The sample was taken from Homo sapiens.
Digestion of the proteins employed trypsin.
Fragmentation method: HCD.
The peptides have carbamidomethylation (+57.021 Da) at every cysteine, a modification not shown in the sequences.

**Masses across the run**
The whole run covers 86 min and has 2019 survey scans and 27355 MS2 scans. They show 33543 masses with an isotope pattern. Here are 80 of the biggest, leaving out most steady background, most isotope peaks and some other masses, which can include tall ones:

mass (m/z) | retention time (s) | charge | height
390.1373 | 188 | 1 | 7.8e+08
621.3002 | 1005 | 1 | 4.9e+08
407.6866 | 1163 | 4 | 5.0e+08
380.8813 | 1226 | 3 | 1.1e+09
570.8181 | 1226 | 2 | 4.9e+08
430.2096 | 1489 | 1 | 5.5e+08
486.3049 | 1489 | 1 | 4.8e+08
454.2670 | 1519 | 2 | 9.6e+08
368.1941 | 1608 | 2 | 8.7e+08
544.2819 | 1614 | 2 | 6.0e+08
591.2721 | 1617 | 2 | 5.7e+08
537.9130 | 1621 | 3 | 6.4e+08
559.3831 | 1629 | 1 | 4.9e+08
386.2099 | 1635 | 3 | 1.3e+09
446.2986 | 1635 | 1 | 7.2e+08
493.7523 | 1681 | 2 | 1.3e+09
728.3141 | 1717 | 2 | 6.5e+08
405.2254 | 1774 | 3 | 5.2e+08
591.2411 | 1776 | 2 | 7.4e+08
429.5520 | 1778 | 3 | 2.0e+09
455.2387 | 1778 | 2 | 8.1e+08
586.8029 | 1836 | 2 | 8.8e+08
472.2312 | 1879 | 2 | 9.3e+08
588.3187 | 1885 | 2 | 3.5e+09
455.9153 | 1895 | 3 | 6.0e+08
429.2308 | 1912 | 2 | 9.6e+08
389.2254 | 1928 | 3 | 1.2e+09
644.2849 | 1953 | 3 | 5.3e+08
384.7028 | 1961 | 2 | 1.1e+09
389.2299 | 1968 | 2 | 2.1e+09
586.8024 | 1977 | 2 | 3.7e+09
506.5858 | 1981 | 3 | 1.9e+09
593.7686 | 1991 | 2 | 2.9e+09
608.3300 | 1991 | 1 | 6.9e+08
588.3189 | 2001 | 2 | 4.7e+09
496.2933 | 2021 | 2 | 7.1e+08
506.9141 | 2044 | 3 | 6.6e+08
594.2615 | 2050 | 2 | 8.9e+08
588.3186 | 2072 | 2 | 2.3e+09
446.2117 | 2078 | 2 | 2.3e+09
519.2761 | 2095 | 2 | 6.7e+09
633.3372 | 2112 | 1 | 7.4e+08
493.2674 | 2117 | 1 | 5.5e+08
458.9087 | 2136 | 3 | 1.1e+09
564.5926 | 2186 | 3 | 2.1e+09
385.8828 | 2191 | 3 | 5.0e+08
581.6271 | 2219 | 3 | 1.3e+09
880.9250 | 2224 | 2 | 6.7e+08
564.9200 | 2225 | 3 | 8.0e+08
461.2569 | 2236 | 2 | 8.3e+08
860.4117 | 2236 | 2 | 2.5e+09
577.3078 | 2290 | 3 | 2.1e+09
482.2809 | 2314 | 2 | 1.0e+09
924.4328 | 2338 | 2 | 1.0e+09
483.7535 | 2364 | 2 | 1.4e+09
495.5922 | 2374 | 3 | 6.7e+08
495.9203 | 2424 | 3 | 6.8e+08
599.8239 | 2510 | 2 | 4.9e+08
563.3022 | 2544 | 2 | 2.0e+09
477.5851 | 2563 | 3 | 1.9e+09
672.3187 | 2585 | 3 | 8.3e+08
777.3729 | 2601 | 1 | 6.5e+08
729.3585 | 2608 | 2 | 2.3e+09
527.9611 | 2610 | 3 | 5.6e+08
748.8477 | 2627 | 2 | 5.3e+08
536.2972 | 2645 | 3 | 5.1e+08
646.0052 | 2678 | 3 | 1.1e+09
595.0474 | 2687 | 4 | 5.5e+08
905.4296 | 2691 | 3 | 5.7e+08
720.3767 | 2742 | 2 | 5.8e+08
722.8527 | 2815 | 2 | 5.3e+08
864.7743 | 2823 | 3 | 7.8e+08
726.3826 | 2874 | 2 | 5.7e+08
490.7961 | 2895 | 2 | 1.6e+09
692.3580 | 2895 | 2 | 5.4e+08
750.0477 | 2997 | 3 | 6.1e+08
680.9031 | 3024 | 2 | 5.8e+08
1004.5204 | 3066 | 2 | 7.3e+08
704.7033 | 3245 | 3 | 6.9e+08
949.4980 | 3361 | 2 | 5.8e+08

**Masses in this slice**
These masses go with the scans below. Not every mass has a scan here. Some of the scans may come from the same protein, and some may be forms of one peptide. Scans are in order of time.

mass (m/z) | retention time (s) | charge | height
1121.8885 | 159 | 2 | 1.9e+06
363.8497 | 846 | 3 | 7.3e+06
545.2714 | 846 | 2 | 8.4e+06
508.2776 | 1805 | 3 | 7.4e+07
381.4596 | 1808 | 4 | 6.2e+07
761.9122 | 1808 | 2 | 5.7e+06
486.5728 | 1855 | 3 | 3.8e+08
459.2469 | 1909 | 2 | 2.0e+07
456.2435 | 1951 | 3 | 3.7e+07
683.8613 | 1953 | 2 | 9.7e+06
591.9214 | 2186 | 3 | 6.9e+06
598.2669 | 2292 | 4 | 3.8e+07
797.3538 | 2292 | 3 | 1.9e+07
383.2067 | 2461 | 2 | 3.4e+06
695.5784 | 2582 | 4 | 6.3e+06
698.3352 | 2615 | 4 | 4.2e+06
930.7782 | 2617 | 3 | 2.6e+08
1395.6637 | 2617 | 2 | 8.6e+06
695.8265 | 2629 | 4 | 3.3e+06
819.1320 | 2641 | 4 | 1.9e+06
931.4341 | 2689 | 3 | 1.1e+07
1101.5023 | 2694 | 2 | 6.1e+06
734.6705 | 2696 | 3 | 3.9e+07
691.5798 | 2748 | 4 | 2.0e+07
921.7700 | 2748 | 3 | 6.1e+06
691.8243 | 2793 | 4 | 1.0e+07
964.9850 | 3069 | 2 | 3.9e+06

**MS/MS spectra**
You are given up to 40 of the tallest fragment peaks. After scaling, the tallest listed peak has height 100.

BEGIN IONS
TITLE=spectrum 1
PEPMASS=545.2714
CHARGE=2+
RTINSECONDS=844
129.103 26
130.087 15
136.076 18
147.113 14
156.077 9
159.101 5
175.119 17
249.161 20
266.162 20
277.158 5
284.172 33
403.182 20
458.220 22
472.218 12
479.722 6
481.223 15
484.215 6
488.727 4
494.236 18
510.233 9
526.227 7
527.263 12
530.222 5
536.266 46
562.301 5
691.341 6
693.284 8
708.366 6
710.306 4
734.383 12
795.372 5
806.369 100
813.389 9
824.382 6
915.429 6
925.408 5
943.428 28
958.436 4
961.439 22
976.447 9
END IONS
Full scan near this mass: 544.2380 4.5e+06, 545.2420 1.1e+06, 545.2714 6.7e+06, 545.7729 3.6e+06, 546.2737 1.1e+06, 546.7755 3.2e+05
Annotated peaks:
mz,ion
147.113,y1 +K
284.172,y2 +H
813.389,y6
976.447,y7 +Y
488.727,y7²⁺
277.158,b2 +LY
562.301,b4 +ER
691.341,b5 +E
806.369,b6 +D
943.428,b7 +H
472.218,b7²⁺
129.103,y1-H2O
130.087,y1-NH3
266.162,y2-H2O
510.233,y4-H2O
795.372,y6-H2O
958.436,y7-H2O
479.722,y7-H2O²⁺
925.408,b7-H2O
249.161,a2
915.429,a7
536.266,precursor-H2O²⁺
530.222,internal-ERED
136.076,immonium Y
Hits:
  LYEREDHK [almost certain, 99%]

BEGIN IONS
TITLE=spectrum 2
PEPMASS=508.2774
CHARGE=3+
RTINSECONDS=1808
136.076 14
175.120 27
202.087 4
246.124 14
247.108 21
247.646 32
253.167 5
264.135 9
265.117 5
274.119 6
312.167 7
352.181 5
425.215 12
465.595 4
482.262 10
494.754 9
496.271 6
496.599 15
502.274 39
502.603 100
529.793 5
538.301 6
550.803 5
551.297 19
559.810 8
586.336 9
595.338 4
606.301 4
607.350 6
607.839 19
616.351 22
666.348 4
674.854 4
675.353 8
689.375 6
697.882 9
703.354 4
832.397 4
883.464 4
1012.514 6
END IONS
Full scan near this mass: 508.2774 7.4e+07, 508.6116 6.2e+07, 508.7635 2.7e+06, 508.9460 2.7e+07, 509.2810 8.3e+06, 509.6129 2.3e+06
Annotated peaks:
mz,ion
175.120,y1 +R
247.646,y3²⁺ +YR
312.167,y4²⁺ +E
425.215,y6²⁺ +PQ[Deamidated]
559.810,y8²⁺ +LR
616.351,y9²⁺ +L
697.882,y10²⁺ +Y
674.854,b10²⁺
606.301,y4-NH3
832.397,y6-NH3
494.754,y7-NH3²⁺
550.803,y8-H2O²⁺
551.297,y8-NH3²⁺
607.350,y9-H2O²⁺
607.839,y9-NH3²⁺
689.375,y10-NH3²⁺
274.119,b2-H2O
883.464,b7-NH3
1012.514,b8-NH3
666.348,b10-NH3²⁺
264.135,a2
502.274,precursor-H2O³⁺
502.603,precursor-NH3³⁺
136.076,immonium Y
Hits:
  QYLLRPQ[Deamidated]EYRR [almost certain, 98%]

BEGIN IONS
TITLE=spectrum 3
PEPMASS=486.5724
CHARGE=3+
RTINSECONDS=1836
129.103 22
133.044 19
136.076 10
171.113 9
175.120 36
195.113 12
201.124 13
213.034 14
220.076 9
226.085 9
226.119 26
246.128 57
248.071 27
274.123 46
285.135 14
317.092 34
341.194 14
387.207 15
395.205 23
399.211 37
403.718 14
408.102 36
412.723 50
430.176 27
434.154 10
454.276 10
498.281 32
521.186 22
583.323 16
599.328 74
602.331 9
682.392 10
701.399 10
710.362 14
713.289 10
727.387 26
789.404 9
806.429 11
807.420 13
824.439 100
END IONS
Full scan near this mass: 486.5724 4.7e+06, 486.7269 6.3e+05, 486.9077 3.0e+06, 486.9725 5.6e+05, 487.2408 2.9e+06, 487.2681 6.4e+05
Annotated peaks:
mz,ion
175.120,y1 +R
399.211,y3 +SH
498.281,y4 +V
599.328,y5 +T
727.387,y6 +Q
824.439,y7 +P
412.723,y7²⁺
248.071,b2 +SC
408.102,b3 +C
521.186,b4 +L
710.362,y6-NH3
806.429,y7-H2O
807.420,y7-NH3
403.718,y7-H2O²⁺
220.076,a2
201.124,internal-TV
226.119,internal-PQ
246.128,internal-CL-CO
274.123,internal-CL
387.207,internal-CLI
434.154,internal-CCL
133.044,immonium C(cam)
Hits:
  SCCLIPQTVSHR [almost certain, 99%]

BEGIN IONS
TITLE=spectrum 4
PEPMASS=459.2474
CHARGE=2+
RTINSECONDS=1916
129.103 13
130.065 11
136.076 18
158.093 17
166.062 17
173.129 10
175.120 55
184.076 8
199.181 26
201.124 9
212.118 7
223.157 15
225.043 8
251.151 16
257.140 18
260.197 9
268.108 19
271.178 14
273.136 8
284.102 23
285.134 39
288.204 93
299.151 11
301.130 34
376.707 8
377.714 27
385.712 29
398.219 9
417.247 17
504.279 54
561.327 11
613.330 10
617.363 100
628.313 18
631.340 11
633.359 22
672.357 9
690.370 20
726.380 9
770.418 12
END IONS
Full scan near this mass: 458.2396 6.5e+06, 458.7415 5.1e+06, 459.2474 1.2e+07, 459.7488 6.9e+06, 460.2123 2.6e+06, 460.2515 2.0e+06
Annotated peaks:
mz,ion
175.120,y1 +R
288.204,y2 +I
417.247,y3 +E
504.279,y4 +S
617.363,y5 +L
770.418,y6 +H[Oxidation]
385.712,y6²⁺
301.130,b2 +FH[Oxidation]
158.093,y1-NH3
271.178,y2-NH3
376.707,y6-H2O²⁺
273.136,a2
173.129,internal-LS-CO
201.124,internal-LS
Hits:
  FH[Oxidation]LSEIR [more likely than not, 75%]

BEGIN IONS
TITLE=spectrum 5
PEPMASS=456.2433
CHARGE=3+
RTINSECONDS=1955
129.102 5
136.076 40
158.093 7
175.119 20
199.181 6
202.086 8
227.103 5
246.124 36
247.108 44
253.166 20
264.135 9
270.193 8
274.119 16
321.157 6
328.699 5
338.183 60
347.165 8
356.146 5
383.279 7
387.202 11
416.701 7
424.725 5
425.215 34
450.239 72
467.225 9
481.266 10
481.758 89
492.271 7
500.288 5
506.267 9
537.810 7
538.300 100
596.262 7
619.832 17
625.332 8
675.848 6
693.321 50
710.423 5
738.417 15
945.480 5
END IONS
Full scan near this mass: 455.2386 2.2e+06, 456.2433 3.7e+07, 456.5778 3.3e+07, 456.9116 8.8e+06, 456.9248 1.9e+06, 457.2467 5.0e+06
Compared with scan 2, the neutral mass is about 156.10 Da lighter. Shared peaks include that scan's y1. Moved by the same mass, divided by the ion's charge: scan 2's y6²⁺ to 347.165 (y5²⁺ here), y8²⁺ to 481.758 (y7²⁺ here), y9²⁺ to 538.300 (y8²⁺ here), y10²⁺ to 619.832 (y9²⁺ here).
Annotated peaks:
mz,ion
175.119,y1 +R
338.183,y2 +Y
467.225,y3 +E
693.321,y5 +PQ[Deamidated]
347.165,y5²⁺
425.215,y6²⁺ +R
481.758,y7²⁺ +L
538.300,y8²⁺ +L
619.832,y9²⁺ +Y
158.093,y1-NH3
321.157,y2-NH3
416.701,y6-NH3²⁺
945.480,y7-NH3
274.119,b2-H2O
387.202,b3-H2O
500.288,b4-H2O
328.699,b5-H2O²⁺
506.267,b8-H2O²⁺
264.135,a2
450.239,precursor-H2O³⁺
227.103,internal-PQ[Deamidated]
270.193,internal-LR
356.146,internal-PQ[Deamidated]E
383.279,internal-LLR
136.076,immonium Y
Hits:
  QYLLRPQ[Deamidated]EYR [almost certain, 98%]

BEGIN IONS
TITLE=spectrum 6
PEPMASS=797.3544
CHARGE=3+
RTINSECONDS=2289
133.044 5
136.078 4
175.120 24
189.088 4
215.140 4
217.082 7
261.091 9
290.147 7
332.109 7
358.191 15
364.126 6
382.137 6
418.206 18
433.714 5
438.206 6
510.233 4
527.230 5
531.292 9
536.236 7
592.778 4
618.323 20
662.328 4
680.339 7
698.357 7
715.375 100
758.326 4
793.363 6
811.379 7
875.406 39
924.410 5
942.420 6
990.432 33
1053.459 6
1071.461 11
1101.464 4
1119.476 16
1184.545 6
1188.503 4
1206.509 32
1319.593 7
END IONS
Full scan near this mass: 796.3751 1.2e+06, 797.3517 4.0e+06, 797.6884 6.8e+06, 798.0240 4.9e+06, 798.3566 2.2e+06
Annotated peaks:
mz,ion
175.120,y1 +R
290.147,y2 +D
418.206,y3 +Q
531.292,y4 +I
618.323,y5 +S
715.375,y6 +P
358.191,y6²⁺
875.406,y7 +C
438.206,y7²⁺
990.432,y8 +D
1119.476,y9 +E
1206.509,y10 +S
1319.593,y11 +L
382.137,b3 +EDH
510.233,b4 +K
680.339,b6 +GL
811.379,b7 +M
942.420,b8 +M
1071.461,b9 +E
536.236,b9²⁺
1184.545,b10 +L
592.778,b10²⁺
758.326,b13²⁺ +SED
1101.464,y9-H2O
1188.503,y10-H2O
364.126,b3-H2O
662.328,b6-H2O
793.363,b7-H2O
924.410,b8-H2O
1053.459,b9-H2O
527.230,b9-H2O²⁺
217.082,a2
261.091,internal-ME
332.109,internal-SED
133.044,immonium C(cam)
Hits:
  EDHKGLMMELSEDCPSIQDR [almost certain, 99%]

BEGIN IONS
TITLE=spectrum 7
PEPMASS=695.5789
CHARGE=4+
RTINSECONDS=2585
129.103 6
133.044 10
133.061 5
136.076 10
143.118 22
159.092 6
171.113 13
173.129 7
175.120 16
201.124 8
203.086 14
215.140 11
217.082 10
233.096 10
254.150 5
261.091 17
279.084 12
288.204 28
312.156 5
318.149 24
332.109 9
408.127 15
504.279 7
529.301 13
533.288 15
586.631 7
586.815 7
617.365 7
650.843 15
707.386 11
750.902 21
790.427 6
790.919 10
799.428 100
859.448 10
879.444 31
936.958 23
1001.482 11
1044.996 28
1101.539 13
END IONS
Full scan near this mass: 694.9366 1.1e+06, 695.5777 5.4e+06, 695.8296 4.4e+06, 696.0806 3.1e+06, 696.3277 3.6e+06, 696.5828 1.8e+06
Annotated peaks:
mz,ion
175.120,y1 +R
288.204,y2 +I
504.279,y4 +SE
617.365,y5 +L
529.301,y8²⁺ +RFH
586.815,y9²⁺ +D
650.843,y10²⁺ +Q
707.386,y11²⁺ +I
750.902,y12²⁺ +S
799.428,y13²⁺ +P
533.288,y13³⁺
879.444,y14²⁺ +C
586.631,y14³⁺
936.958,y15²⁺ +D
1001.482,y16²⁺ +E
1044.996,y17²⁺ +S
1101.539,y18²⁺ +L
171.113,b2 +GL
318.149,b3 +M[Oxidation]
790.427,y13-H2O²⁺
790.919,y13-NH3²⁺
254.150,b3-CH4SO
143.118,a2
173.129,internal-LS-CO
201.124,internal-LS
217.082,internal-SE
233.096,internal-ME-CO
261.091,internal-ME
279.084,internal-M[Oxidation]M
332.109,internal-SED
408.127,internal-M[Oxidation]ME
133.044,immonium C(cam)
Hits:
  GLM[Oxidation]MELSEDCPSIQDRFHLSEIR [highly likely, 90%]
  GLMM[Oxidation]ELSEDCPSIQDRFHLSEIR [less likely, 10%]
The site of the modification is ambiguous.

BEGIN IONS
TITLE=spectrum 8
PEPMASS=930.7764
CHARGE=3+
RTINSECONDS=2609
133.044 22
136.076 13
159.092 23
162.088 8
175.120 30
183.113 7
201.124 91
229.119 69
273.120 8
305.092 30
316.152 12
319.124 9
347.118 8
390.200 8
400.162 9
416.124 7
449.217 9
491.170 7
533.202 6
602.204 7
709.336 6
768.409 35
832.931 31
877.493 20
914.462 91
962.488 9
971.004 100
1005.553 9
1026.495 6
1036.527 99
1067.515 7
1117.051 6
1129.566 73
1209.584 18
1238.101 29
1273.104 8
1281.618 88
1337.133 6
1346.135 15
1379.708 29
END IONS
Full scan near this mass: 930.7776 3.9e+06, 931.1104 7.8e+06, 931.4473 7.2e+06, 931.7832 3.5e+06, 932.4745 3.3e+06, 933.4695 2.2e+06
Annotated peaks:
mz,ion
175.120,y1 +R
877.493,y7
1005.553,y8 +Q
1379.708,y11 +PNY
768.409,y12²⁺ +R
832.931,y13²⁺ +E
914.462,y14²⁺ +Y
971.004,y15²⁺ +L
1036.527,y16²⁺ +M
1129.566,y17²⁺ +W
1209.584,y18²⁺ +C
1238.101,y19²⁺ +G
1281.618,y20²⁺ +S
1346.135,y21²⁺ +E
229.119,b2 +VE
316.152,b3 +S
533.202,b5 +GC
962.488,y15-NH3²⁺
1273.104,y20-NH3²⁺
1337.133,y21-H2O²⁺
201.124,a2
305.092,internal-SGC
319.124,internal-CW-CO
347.118,internal-CW
449.217,internal-YER
491.170,internal-SGCW
133.044,immonium C(cam)
136.076,immonium Y
159.092,immonium W
Hits:
  VESGCWMLYERPNYQGQQYLLR [almost certain, 99%]

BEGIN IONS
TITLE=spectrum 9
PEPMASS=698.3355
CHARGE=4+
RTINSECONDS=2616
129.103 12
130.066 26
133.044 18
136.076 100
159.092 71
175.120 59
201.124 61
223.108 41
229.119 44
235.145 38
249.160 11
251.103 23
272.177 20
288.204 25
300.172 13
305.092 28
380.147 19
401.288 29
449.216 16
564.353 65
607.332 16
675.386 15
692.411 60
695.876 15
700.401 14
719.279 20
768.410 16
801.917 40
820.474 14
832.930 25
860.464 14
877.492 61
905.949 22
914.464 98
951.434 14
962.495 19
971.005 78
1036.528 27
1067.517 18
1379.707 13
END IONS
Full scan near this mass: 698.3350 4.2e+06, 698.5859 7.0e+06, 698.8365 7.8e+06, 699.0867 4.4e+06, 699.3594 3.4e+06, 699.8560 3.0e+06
Same neutral mass as scan 8, in a different charge state and at about the same time. Recurring here: that scan's y1, y7, y11, y12²⁺, y13²⁺, y14²⁺, y15²⁺ and y16²⁺.
Annotated peaks:
mz,ion
175.120,y1 +R
288.204,y2 +L
401.288,y3 +L
564.353,y4 +Y
692.411,y5 +Q
820.474,y6 +Q
877.492,y7 +G
1379.707,y11
768.410,y12²⁺ +R
832.930,y13²⁺ +E
914.464,y14²⁺ +Y
971.005,y15²⁺ +L
1036.528,y16²⁺ +M
229.119,b2 +VE
719.279,b6
675.386,y5-NH3
860.464,y7-NH3
905.949,y14-NH3²⁺
962.495,y15-NH3²⁺
201.124,a2
305.092,internal-SGC
449.216,internal-YER
133.044,immonium C(cam)
136.076,immonium Y
159.092,immonium W
Hits:
  VESGCWMLYERPNYQGQQYLLR [almost certain, 99%]

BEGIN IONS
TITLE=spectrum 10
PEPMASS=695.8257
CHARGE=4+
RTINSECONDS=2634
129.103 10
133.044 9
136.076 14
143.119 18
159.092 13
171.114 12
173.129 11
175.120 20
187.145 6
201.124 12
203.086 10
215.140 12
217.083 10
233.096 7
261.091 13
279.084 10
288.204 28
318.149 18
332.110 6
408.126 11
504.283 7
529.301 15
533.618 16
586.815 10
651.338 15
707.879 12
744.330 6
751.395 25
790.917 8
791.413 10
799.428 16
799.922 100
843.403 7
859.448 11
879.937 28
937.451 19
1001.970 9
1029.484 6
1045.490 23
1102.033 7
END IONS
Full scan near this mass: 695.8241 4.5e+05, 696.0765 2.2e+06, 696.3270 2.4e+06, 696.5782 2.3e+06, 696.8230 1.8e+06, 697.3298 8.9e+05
Against scan 7, this peptide measures about 0.99 Da heavier. The peaks in common include scan 7's b2, b3, y1, y2, y4, y8²⁺ and y9²⁺. Moved by the same mass, divided by the ion's charge: scan 7's y10²⁺ to 651.338, y11²⁺ to 707.879, y12²⁺ to 751.395, y13²⁺ to 799.922, y13³⁺ to 533.618.
Annotated peaks:
mz,ion
175.120,y1 +R
288.204,y2 +I
504.283,y4 +SE
529.301,y8²⁺
586.815,y9²⁺ +D
651.338,y10²⁺ +Q[Deamidated]
707.879,y11²⁺ +I
751.395,y12²⁺ +S
799.922,y13²⁺ +P
533.618,y13³⁺
879.937,y14²⁺ +C
937.451,y15²⁺ +D
1001.970,y16²⁺ +E
1045.490,y17²⁺ +S
1102.033,y18²⁺ +L
171.114,b2 +GL
318.149,b3 +M[Oxidation]
790.917,y13-H2O²⁺
791.413,y13-NH3²⁺
143.119,a2
173.129,internal-LS-CO
201.124,internal-LS
217.083,internal-SE
233.096,internal-ME-CO
261.091,internal-ME
279.084,internal-M[Oxidation]M
332.110,internal-SED
408.126,internal-M[Oxidation]ME
133.044,immonium C(cam)
Hits:
  GLM[Oxidation]MELSEDCPSIQ[Deamidated]DRFHLSEIR [highly likely, 90%]
  GLMM[Oxidation]ELSEDCPSIQ[Deamidated]DRFHLSEIR [less likely, 10%]
The site of the modification is ambiguous.

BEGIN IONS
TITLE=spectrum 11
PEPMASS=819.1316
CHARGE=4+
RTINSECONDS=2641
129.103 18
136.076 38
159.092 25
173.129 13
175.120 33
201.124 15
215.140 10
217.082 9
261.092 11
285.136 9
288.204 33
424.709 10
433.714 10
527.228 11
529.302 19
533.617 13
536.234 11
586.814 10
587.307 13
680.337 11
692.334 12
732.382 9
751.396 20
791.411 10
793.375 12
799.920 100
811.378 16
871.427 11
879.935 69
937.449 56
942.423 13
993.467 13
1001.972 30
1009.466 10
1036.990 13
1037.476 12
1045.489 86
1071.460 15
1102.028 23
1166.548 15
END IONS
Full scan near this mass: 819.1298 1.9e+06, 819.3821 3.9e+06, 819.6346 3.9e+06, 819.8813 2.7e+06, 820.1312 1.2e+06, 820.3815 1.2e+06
Against scan 10, this peptide measures about 493.22 Da heavier. Shared peaks include that scan's y12²⁺, y13²⁺, y13³⁺, y14²⁺, y15²⁺, y16²⁺, y17²⁺ and y18²⁺. Shifted by that mass: that scan's b3 to 811.378 (b7 here).
Annotated peaks:
mz,ion
175.120,y1 +R
288.204,y2 +I
529.302,y8²⁺
586.814,y9²⁺ +D
751.396,y12²⁺ +SIQ[Deamidated]
799.920,y13²⁺ +P
533.617,y13³⁺
879.935,y14²⁺ +C
937.449,y15²⁺ +D
1001.972,y16²⁺ +E
1045.489,y17²⁺ +S
1102.028,y18²⁺ +L
1166.548,y19²⁺ +E
680.337,b6
811.378,b7 +M
942.423,b8 +M
1071.460,b9 +E
536.234,b9²⁺
791.411,y13-NH3²⁺
871.427,y14-NH3²⁺
993.467,y16-NH3²⁺
793.375,b7-H2O
527.228,b9-H2O²⁺
217.082,a2
173.129,internal-LS-CO
201.124,internal-LS
261.092,internal-ME
285.136,internal-FH
Hits:
  EDHKGLMMELSEDCPSIQ[Deamidated]DRFHLSEIR [highly likely, 95%]

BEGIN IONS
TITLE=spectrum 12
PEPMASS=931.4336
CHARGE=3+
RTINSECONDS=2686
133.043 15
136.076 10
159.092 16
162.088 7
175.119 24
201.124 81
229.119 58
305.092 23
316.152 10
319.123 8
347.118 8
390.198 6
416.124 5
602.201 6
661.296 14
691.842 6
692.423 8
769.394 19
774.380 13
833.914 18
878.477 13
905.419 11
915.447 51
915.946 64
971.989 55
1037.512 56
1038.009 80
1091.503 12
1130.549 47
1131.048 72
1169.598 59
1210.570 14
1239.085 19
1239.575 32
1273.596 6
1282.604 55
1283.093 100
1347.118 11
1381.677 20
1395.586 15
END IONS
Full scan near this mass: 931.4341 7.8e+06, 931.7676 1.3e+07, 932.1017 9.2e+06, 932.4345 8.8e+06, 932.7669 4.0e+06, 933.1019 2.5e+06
Compared with scan 9, this peptide measures about 1.97 Da heavier. Recurring here: scan 9's b2 and y1. Moved by the same mass, divided by the ion's charge: scan 9's y11 to 1381.677, y12²⁺ to 769.394, y13²⁺ to 833.914, y14²⁺ to 915.447, y15²⁺ to 971.989.
Annotated peaks:
mz,ion
175.119,y1 +R
878.477,y7
1169.598,y9 +YQ
1381.677,y11 +PN[Deamidated]
769.394,y12²⁺ +R
833.914,y13²⁺ +E
915.447,y14²⁺ +Y
971.989,y15²⁺ +L
1037.512,y16²⁺ +M
1130.549,y17²⁺ +W
1210.570,y18²⁺ +C
1239.085,y19²⁺ +G
1282.604,y20²⁺ +S
1347.118,y21²⁺ +E
229.119,b2 +VE
316.152,b3 +S
1273.596,y20-H2O²⁺
201.124,a2
305.092,internal-SGC
319.123,internal-CW-CO
347.118,internal-CW
133.043,immonium C(cam)
136.076,immonium Y
159.092,immonium W
915.946,y14²⁺ 13C
1038.009,y16²⁺ 13C
1131.048,y17²⁺ 13C
Hits:
  VESGCWMLYERPN[Deamidated]YQGQ[Deamidated]QYLLR [more likely than not, 75%]
  VESGCWMLYERPN[Deamidated]YQGQQ[Deamidated]YLLR [less likely, 20%]
The site of the modification is ambiguous.

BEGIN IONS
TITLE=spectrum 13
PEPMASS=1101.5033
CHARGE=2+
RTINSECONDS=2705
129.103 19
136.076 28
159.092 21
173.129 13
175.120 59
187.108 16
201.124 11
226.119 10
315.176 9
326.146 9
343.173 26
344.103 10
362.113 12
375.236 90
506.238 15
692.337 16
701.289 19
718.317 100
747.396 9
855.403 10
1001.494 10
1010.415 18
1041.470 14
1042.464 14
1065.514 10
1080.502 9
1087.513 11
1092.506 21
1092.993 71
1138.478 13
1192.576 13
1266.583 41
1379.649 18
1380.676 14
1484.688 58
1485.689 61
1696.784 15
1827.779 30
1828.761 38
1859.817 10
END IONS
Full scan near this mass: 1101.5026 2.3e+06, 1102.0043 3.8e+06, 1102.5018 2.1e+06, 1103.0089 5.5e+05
Annotated peaks:
mz,ion
175.120,y1 +R
375.236,y3 +SI
747.396,y7
1192.576,y10 +QWM
1484.688,y12 +YQ[Deamidated]
1696.784,y14 +PD
1859.817,y15 +Y
343.173,b3 +RGE
506.238,b4 +Y
718.317,b6 +PD
1010.415,b8 +YQ[Deamidated]
1138.478,b9 +Q
1827.779,b15
326.146,b3-NH3
701.289,b6-NH3
315.176,a3
1092.506,precursor-H2O²⁺
1092.993,precursor-NH3²⁺
173.129,internal-LS-CO
201.124,internal-LS
136.076,immonium Y
159.092,immonium W
1485.689,y12 13C
Hits:
  RGEYPDYQ[Deamidated]QWMGLSDSIR [highly likely, 90%]

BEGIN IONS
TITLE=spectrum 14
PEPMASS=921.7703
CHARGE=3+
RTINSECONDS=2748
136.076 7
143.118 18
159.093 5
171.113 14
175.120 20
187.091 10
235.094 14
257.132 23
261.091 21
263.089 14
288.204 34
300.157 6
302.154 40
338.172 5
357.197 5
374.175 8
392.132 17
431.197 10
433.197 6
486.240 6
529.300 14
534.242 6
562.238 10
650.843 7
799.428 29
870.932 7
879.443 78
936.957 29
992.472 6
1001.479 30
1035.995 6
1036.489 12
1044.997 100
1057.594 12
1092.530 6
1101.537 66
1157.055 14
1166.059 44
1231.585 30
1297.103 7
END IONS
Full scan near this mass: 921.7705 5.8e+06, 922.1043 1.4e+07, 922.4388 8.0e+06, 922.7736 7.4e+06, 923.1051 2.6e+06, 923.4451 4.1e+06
Compared with scan 7, this peptide measures about 16.00 Da lighter. Recurring here: scan 7's y8²⁺, y10²⁺, y13²⁺, y14²⁺, y15²⁺, y16²⁺, y17²⁺ and y18²⁺. Shifted by that mass: that scan's b3 to 302.154.
Annotated peaks:
mz,ion
175.120,y1 +R
288.204,y2 +I
1057.594,y8
529.300,y8²⁺
650.843,y10²⁺ +QD
799.428,y13²⁺ +PSI
879.443,y14²⁺ +C
936.957,y15²⁺ +D
1001.479,y16²⁺ +E
1044.997,y17²⁺ +S
1101.537,y18²⁺ +L
1166.059,y19²⁺ +E
1231.585,y20²⁺ +M
1297.103,y21²⁺ +M
171.113,b2 +GL
302.154,b3 +M
433.197,b4 +M
562.238,b5 +E
870.932,y14-NH3²⁺
992.472,y16-H2O²⁺
1035.995,y17-H2O²⁺
1036.489,y17-NH3²⁺
1092.530,y18-H2O²⁺
1157.055,y19-H2O²⁺
143.118,a2
534.242,a5
235.094,internal-MM-CO
261.091,internal-ME
263.089,internal-MM
374.175,internal-MEL
392.132,internal-MME
Hits:
  GLMMELSEDCPSIQDRFHLSEIR [almost certain, 99%]

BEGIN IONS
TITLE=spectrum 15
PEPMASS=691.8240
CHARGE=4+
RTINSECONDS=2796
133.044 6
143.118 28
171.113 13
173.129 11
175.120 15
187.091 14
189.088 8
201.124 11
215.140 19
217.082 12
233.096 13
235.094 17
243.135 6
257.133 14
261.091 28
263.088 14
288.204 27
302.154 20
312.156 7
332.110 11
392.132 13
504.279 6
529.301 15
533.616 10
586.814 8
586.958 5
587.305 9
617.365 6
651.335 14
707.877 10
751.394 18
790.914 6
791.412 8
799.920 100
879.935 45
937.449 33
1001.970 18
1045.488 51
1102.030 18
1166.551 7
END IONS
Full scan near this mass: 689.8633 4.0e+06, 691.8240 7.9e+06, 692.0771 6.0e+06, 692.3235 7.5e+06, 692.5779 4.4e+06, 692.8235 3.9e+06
Against scan 14, this peptide measures about 0.98 Da heavier. Recurring here: scan 14's b2, b3, y1, y2 and y8²⁺. Moved by the same mass, divided by the ion's charge: that scan's y10²⁺ to 651.335, y13²⁺ to 799.920, y14²⁺ to 879.935, y15²⁺ to 937.449, y16²⁺ to 1001.970.
Annotated peaks:
mz,ion
175.120,y1 +R
288.204,y2 +I
504.279,y4 +SE
617.365,y5 +L
529.301,y8²⁺ +RFH
586.814,y9²⁺ +D
651.335,y10²⁺ +Q[Deamidated]
707.877,y11²⁺ +I
751.394,y12²⁺ +S
799.920,y13²⁺ +P
533.616,y13³⁺
879.935,y14²⁺ +C
586.958,y14³⁺
937.449,y15²⁺ +D
1001.970,y16²⁺ +E
1045.488,y17²⁺ +S
1102.030,y18²⁺ +L
1166.551,y19²⁺ +E
171.113,b2 +GL
302.154,b3 +M
790.914,y13-H2O²⁺
791.412,y13-NH3²⁺
143.118,a2
173.129,internal-LS-CO
189.088,internal-SE-CO
201.124,internal-LS
215.140,internal-EL-CO
217.082,internal-SE
233.096,internal-ME-CO
235.094,internal-MM-CO
243.135,internal-EL
261.091,internal-ME
263.088,internal-MM
332.110,internal-SED
392.132,internal-MME
133.044,immonium C(cam)
Hits:
  GLMMELSEDCPSIQ[Deamidated]DRFHLSEIR [almost certain, 98%]

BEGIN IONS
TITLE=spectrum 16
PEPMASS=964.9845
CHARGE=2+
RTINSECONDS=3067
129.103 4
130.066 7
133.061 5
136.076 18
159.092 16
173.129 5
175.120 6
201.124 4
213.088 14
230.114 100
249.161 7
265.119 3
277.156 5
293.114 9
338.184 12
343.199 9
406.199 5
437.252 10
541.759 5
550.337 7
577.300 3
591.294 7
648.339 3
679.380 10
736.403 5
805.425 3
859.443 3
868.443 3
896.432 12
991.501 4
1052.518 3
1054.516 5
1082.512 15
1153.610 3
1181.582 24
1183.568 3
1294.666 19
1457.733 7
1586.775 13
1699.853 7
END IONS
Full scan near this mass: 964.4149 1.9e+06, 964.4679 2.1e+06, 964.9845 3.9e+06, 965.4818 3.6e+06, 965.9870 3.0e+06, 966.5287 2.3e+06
Annotated peaks:
mz,ion
133.061,y1 +N
230.114,y2 +P
343.199,y3 +L
201.124,b2 +SL
338.184,b3 +H
437.252,b4 +V
550.337,b5 +L
679.380,b6 +E
736.403,b7 +G
896.432,b8 +C
1082.512,b9 +W
541.759,b9²⁺
1181.582,b10 +V
591.294,b10²⁺
1294.666,b11 +L
1457.733,b12 +Y
1586.775,b13 +E
1699.853,b14 +L
213.088,y2-NH3
173.129,a2
868.443,a8
1054.516,a9
249.161,internal-LY-CO
265.119,internal-YE-CO
277.156,internal-LY
293.114,internal-YE
406.199,internal-LYE
136.076,immonium Y
159.092,immonium W
Hits:
  SLHVLEGCWVLYELPN [almost certain, 99%]

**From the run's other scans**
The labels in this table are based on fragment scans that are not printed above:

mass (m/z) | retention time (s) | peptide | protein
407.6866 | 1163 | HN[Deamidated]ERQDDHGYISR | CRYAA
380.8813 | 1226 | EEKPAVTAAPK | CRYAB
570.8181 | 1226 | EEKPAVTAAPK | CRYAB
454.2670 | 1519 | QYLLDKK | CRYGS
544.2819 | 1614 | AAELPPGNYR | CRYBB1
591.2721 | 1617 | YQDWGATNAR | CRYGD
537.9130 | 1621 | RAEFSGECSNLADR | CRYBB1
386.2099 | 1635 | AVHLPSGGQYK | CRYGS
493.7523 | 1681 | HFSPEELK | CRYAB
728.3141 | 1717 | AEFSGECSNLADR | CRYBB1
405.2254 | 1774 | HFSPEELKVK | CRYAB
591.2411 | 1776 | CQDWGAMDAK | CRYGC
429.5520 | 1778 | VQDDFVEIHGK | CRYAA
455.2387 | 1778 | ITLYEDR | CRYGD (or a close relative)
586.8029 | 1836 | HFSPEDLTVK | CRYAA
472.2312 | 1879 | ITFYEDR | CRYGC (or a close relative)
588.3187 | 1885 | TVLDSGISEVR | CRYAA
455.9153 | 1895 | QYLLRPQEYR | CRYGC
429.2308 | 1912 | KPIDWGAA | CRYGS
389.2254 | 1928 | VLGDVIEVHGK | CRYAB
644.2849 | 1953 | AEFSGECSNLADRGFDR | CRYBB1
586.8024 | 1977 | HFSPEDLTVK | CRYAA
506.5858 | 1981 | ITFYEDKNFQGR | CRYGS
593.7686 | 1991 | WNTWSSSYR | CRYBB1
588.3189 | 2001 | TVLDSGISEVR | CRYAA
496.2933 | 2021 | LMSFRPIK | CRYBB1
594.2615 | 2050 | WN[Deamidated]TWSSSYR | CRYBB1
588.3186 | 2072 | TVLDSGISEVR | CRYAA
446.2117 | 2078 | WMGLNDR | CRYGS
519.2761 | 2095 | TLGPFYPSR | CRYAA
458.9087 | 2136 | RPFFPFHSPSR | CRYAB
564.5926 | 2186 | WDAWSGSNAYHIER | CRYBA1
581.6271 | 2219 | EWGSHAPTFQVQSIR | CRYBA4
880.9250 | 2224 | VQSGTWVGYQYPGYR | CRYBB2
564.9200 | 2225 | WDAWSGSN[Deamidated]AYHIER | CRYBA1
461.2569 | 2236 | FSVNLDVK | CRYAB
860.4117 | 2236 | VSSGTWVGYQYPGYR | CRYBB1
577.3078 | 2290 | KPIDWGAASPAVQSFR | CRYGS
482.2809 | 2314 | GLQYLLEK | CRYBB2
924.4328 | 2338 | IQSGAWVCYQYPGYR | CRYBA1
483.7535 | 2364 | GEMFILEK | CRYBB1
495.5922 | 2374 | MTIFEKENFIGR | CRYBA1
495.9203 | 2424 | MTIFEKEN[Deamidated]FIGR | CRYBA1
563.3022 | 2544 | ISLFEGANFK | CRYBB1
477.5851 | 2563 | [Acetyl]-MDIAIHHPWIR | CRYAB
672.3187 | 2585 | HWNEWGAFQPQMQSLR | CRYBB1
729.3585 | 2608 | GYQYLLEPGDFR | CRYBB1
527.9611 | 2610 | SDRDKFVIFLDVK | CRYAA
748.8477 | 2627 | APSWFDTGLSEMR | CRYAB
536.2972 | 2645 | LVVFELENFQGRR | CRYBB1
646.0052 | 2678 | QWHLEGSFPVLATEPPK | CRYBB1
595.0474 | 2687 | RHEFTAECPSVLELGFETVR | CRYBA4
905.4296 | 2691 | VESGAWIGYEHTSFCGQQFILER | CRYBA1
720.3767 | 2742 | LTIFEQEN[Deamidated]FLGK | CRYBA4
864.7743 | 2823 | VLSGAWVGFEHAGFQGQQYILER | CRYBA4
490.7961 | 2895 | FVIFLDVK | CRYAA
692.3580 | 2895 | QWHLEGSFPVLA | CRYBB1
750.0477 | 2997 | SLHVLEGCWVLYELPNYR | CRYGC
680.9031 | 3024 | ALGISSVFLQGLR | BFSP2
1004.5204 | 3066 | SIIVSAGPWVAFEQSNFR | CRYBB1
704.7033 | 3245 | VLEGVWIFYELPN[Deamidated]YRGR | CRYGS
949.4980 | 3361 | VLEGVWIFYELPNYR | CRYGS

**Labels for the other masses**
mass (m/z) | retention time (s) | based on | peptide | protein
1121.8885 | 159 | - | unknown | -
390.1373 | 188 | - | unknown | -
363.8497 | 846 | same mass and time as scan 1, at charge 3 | LYEREDHK | CRYGC
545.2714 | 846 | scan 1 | LYEREDHK | CRYGC
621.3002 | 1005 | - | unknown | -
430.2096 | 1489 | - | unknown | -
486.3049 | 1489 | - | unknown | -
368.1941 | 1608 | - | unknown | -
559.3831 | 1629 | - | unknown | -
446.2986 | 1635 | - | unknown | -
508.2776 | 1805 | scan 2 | QYLLRPQ[Deamidated]EYRR | CRYGC
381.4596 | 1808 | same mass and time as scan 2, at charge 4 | QYLLRPQ[Deamidated]EYRR | CRYGC
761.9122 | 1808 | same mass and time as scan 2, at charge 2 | QYLLRPQ[Deamidated]EYRR | CRYGC
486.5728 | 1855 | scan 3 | SCCLIPQTVSHR | CRYGC
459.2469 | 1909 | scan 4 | FH[Oxidation]LSEIR (uncertain) | CRYGC, if the peptide is right
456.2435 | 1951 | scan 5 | QYLLRPQ[Deamidated]EYR | CRYGC
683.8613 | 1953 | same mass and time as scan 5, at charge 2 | QYLLRPQ[Deamidated]EYR | CRYGC
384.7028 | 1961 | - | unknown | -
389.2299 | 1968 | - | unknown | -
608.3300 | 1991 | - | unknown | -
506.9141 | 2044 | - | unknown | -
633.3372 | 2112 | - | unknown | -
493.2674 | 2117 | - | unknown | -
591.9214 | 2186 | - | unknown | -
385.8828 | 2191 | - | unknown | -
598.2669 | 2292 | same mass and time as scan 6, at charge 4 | EDHKGLMMELSEDCPSIQDR | CRYGC
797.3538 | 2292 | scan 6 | EDHKGLMMELSEDCPSIQDR | CRYGC
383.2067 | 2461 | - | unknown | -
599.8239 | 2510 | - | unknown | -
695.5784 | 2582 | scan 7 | GLM[Oxidation]MELSEDCPSIQDRFHLSEIR (site uncertain) | CRYGC
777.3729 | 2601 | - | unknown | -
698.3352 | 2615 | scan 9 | VESGCWMLYERPNYQGQQYLLR | CRYGC
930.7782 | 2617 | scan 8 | VESGCWMLYERPNYQGQQYLLR | CRYGC
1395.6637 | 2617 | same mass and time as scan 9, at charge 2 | VESGCWMLYERPNYQGQQYLLR | CRYGC
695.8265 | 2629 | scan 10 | GLM[Oxidation]MELSEDCPSIQ[Deamidated]DRFHLSEIR (site uncertain) | CRYGC
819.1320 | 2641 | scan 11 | EDHKGLMMELSEDCPSIQ[Deamidated]DRFHLSEIR | CRYGC
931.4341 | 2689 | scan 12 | VESGCWMLYERPN[Deamidated]YQGQ[Deamidated]QYLLR (site uncertain) | CRYGC
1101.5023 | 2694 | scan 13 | RGEYPDYQ[Deamidated]QWMGLSDSIR | CRYGC (or a close relative)
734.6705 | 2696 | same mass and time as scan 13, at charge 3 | RGEYPDYQ[Deamidated]QWMGLSDSIR | CRYGC (or a close relative)
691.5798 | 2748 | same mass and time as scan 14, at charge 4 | GLMMELSEDCPSIQDRFHLSEIR | CRYGC
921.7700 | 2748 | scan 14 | GLMMELSEDCPSIQDRFHLSEIR | CRYGC
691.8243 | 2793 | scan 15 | GLMMELSEDCPSIQ[Deamidated]DRFHLSEIR | CRYGC
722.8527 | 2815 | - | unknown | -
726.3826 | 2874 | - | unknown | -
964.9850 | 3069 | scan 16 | SLHVLEGCWVLYELPN | CRYGC

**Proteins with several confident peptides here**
- Scans 1, 2, 3, 5, 6, 7, 8, 9, 10, 11, 12, 13, 14, 15 and 16: 10 peptides of Gamma-crystallin C (CRYGC, P07315). These scans cover residues 38-89, 92-138 and 143-153 of its 174 residues. 1 of the peptides could also come from a close relative. Scan 4 may belong here too.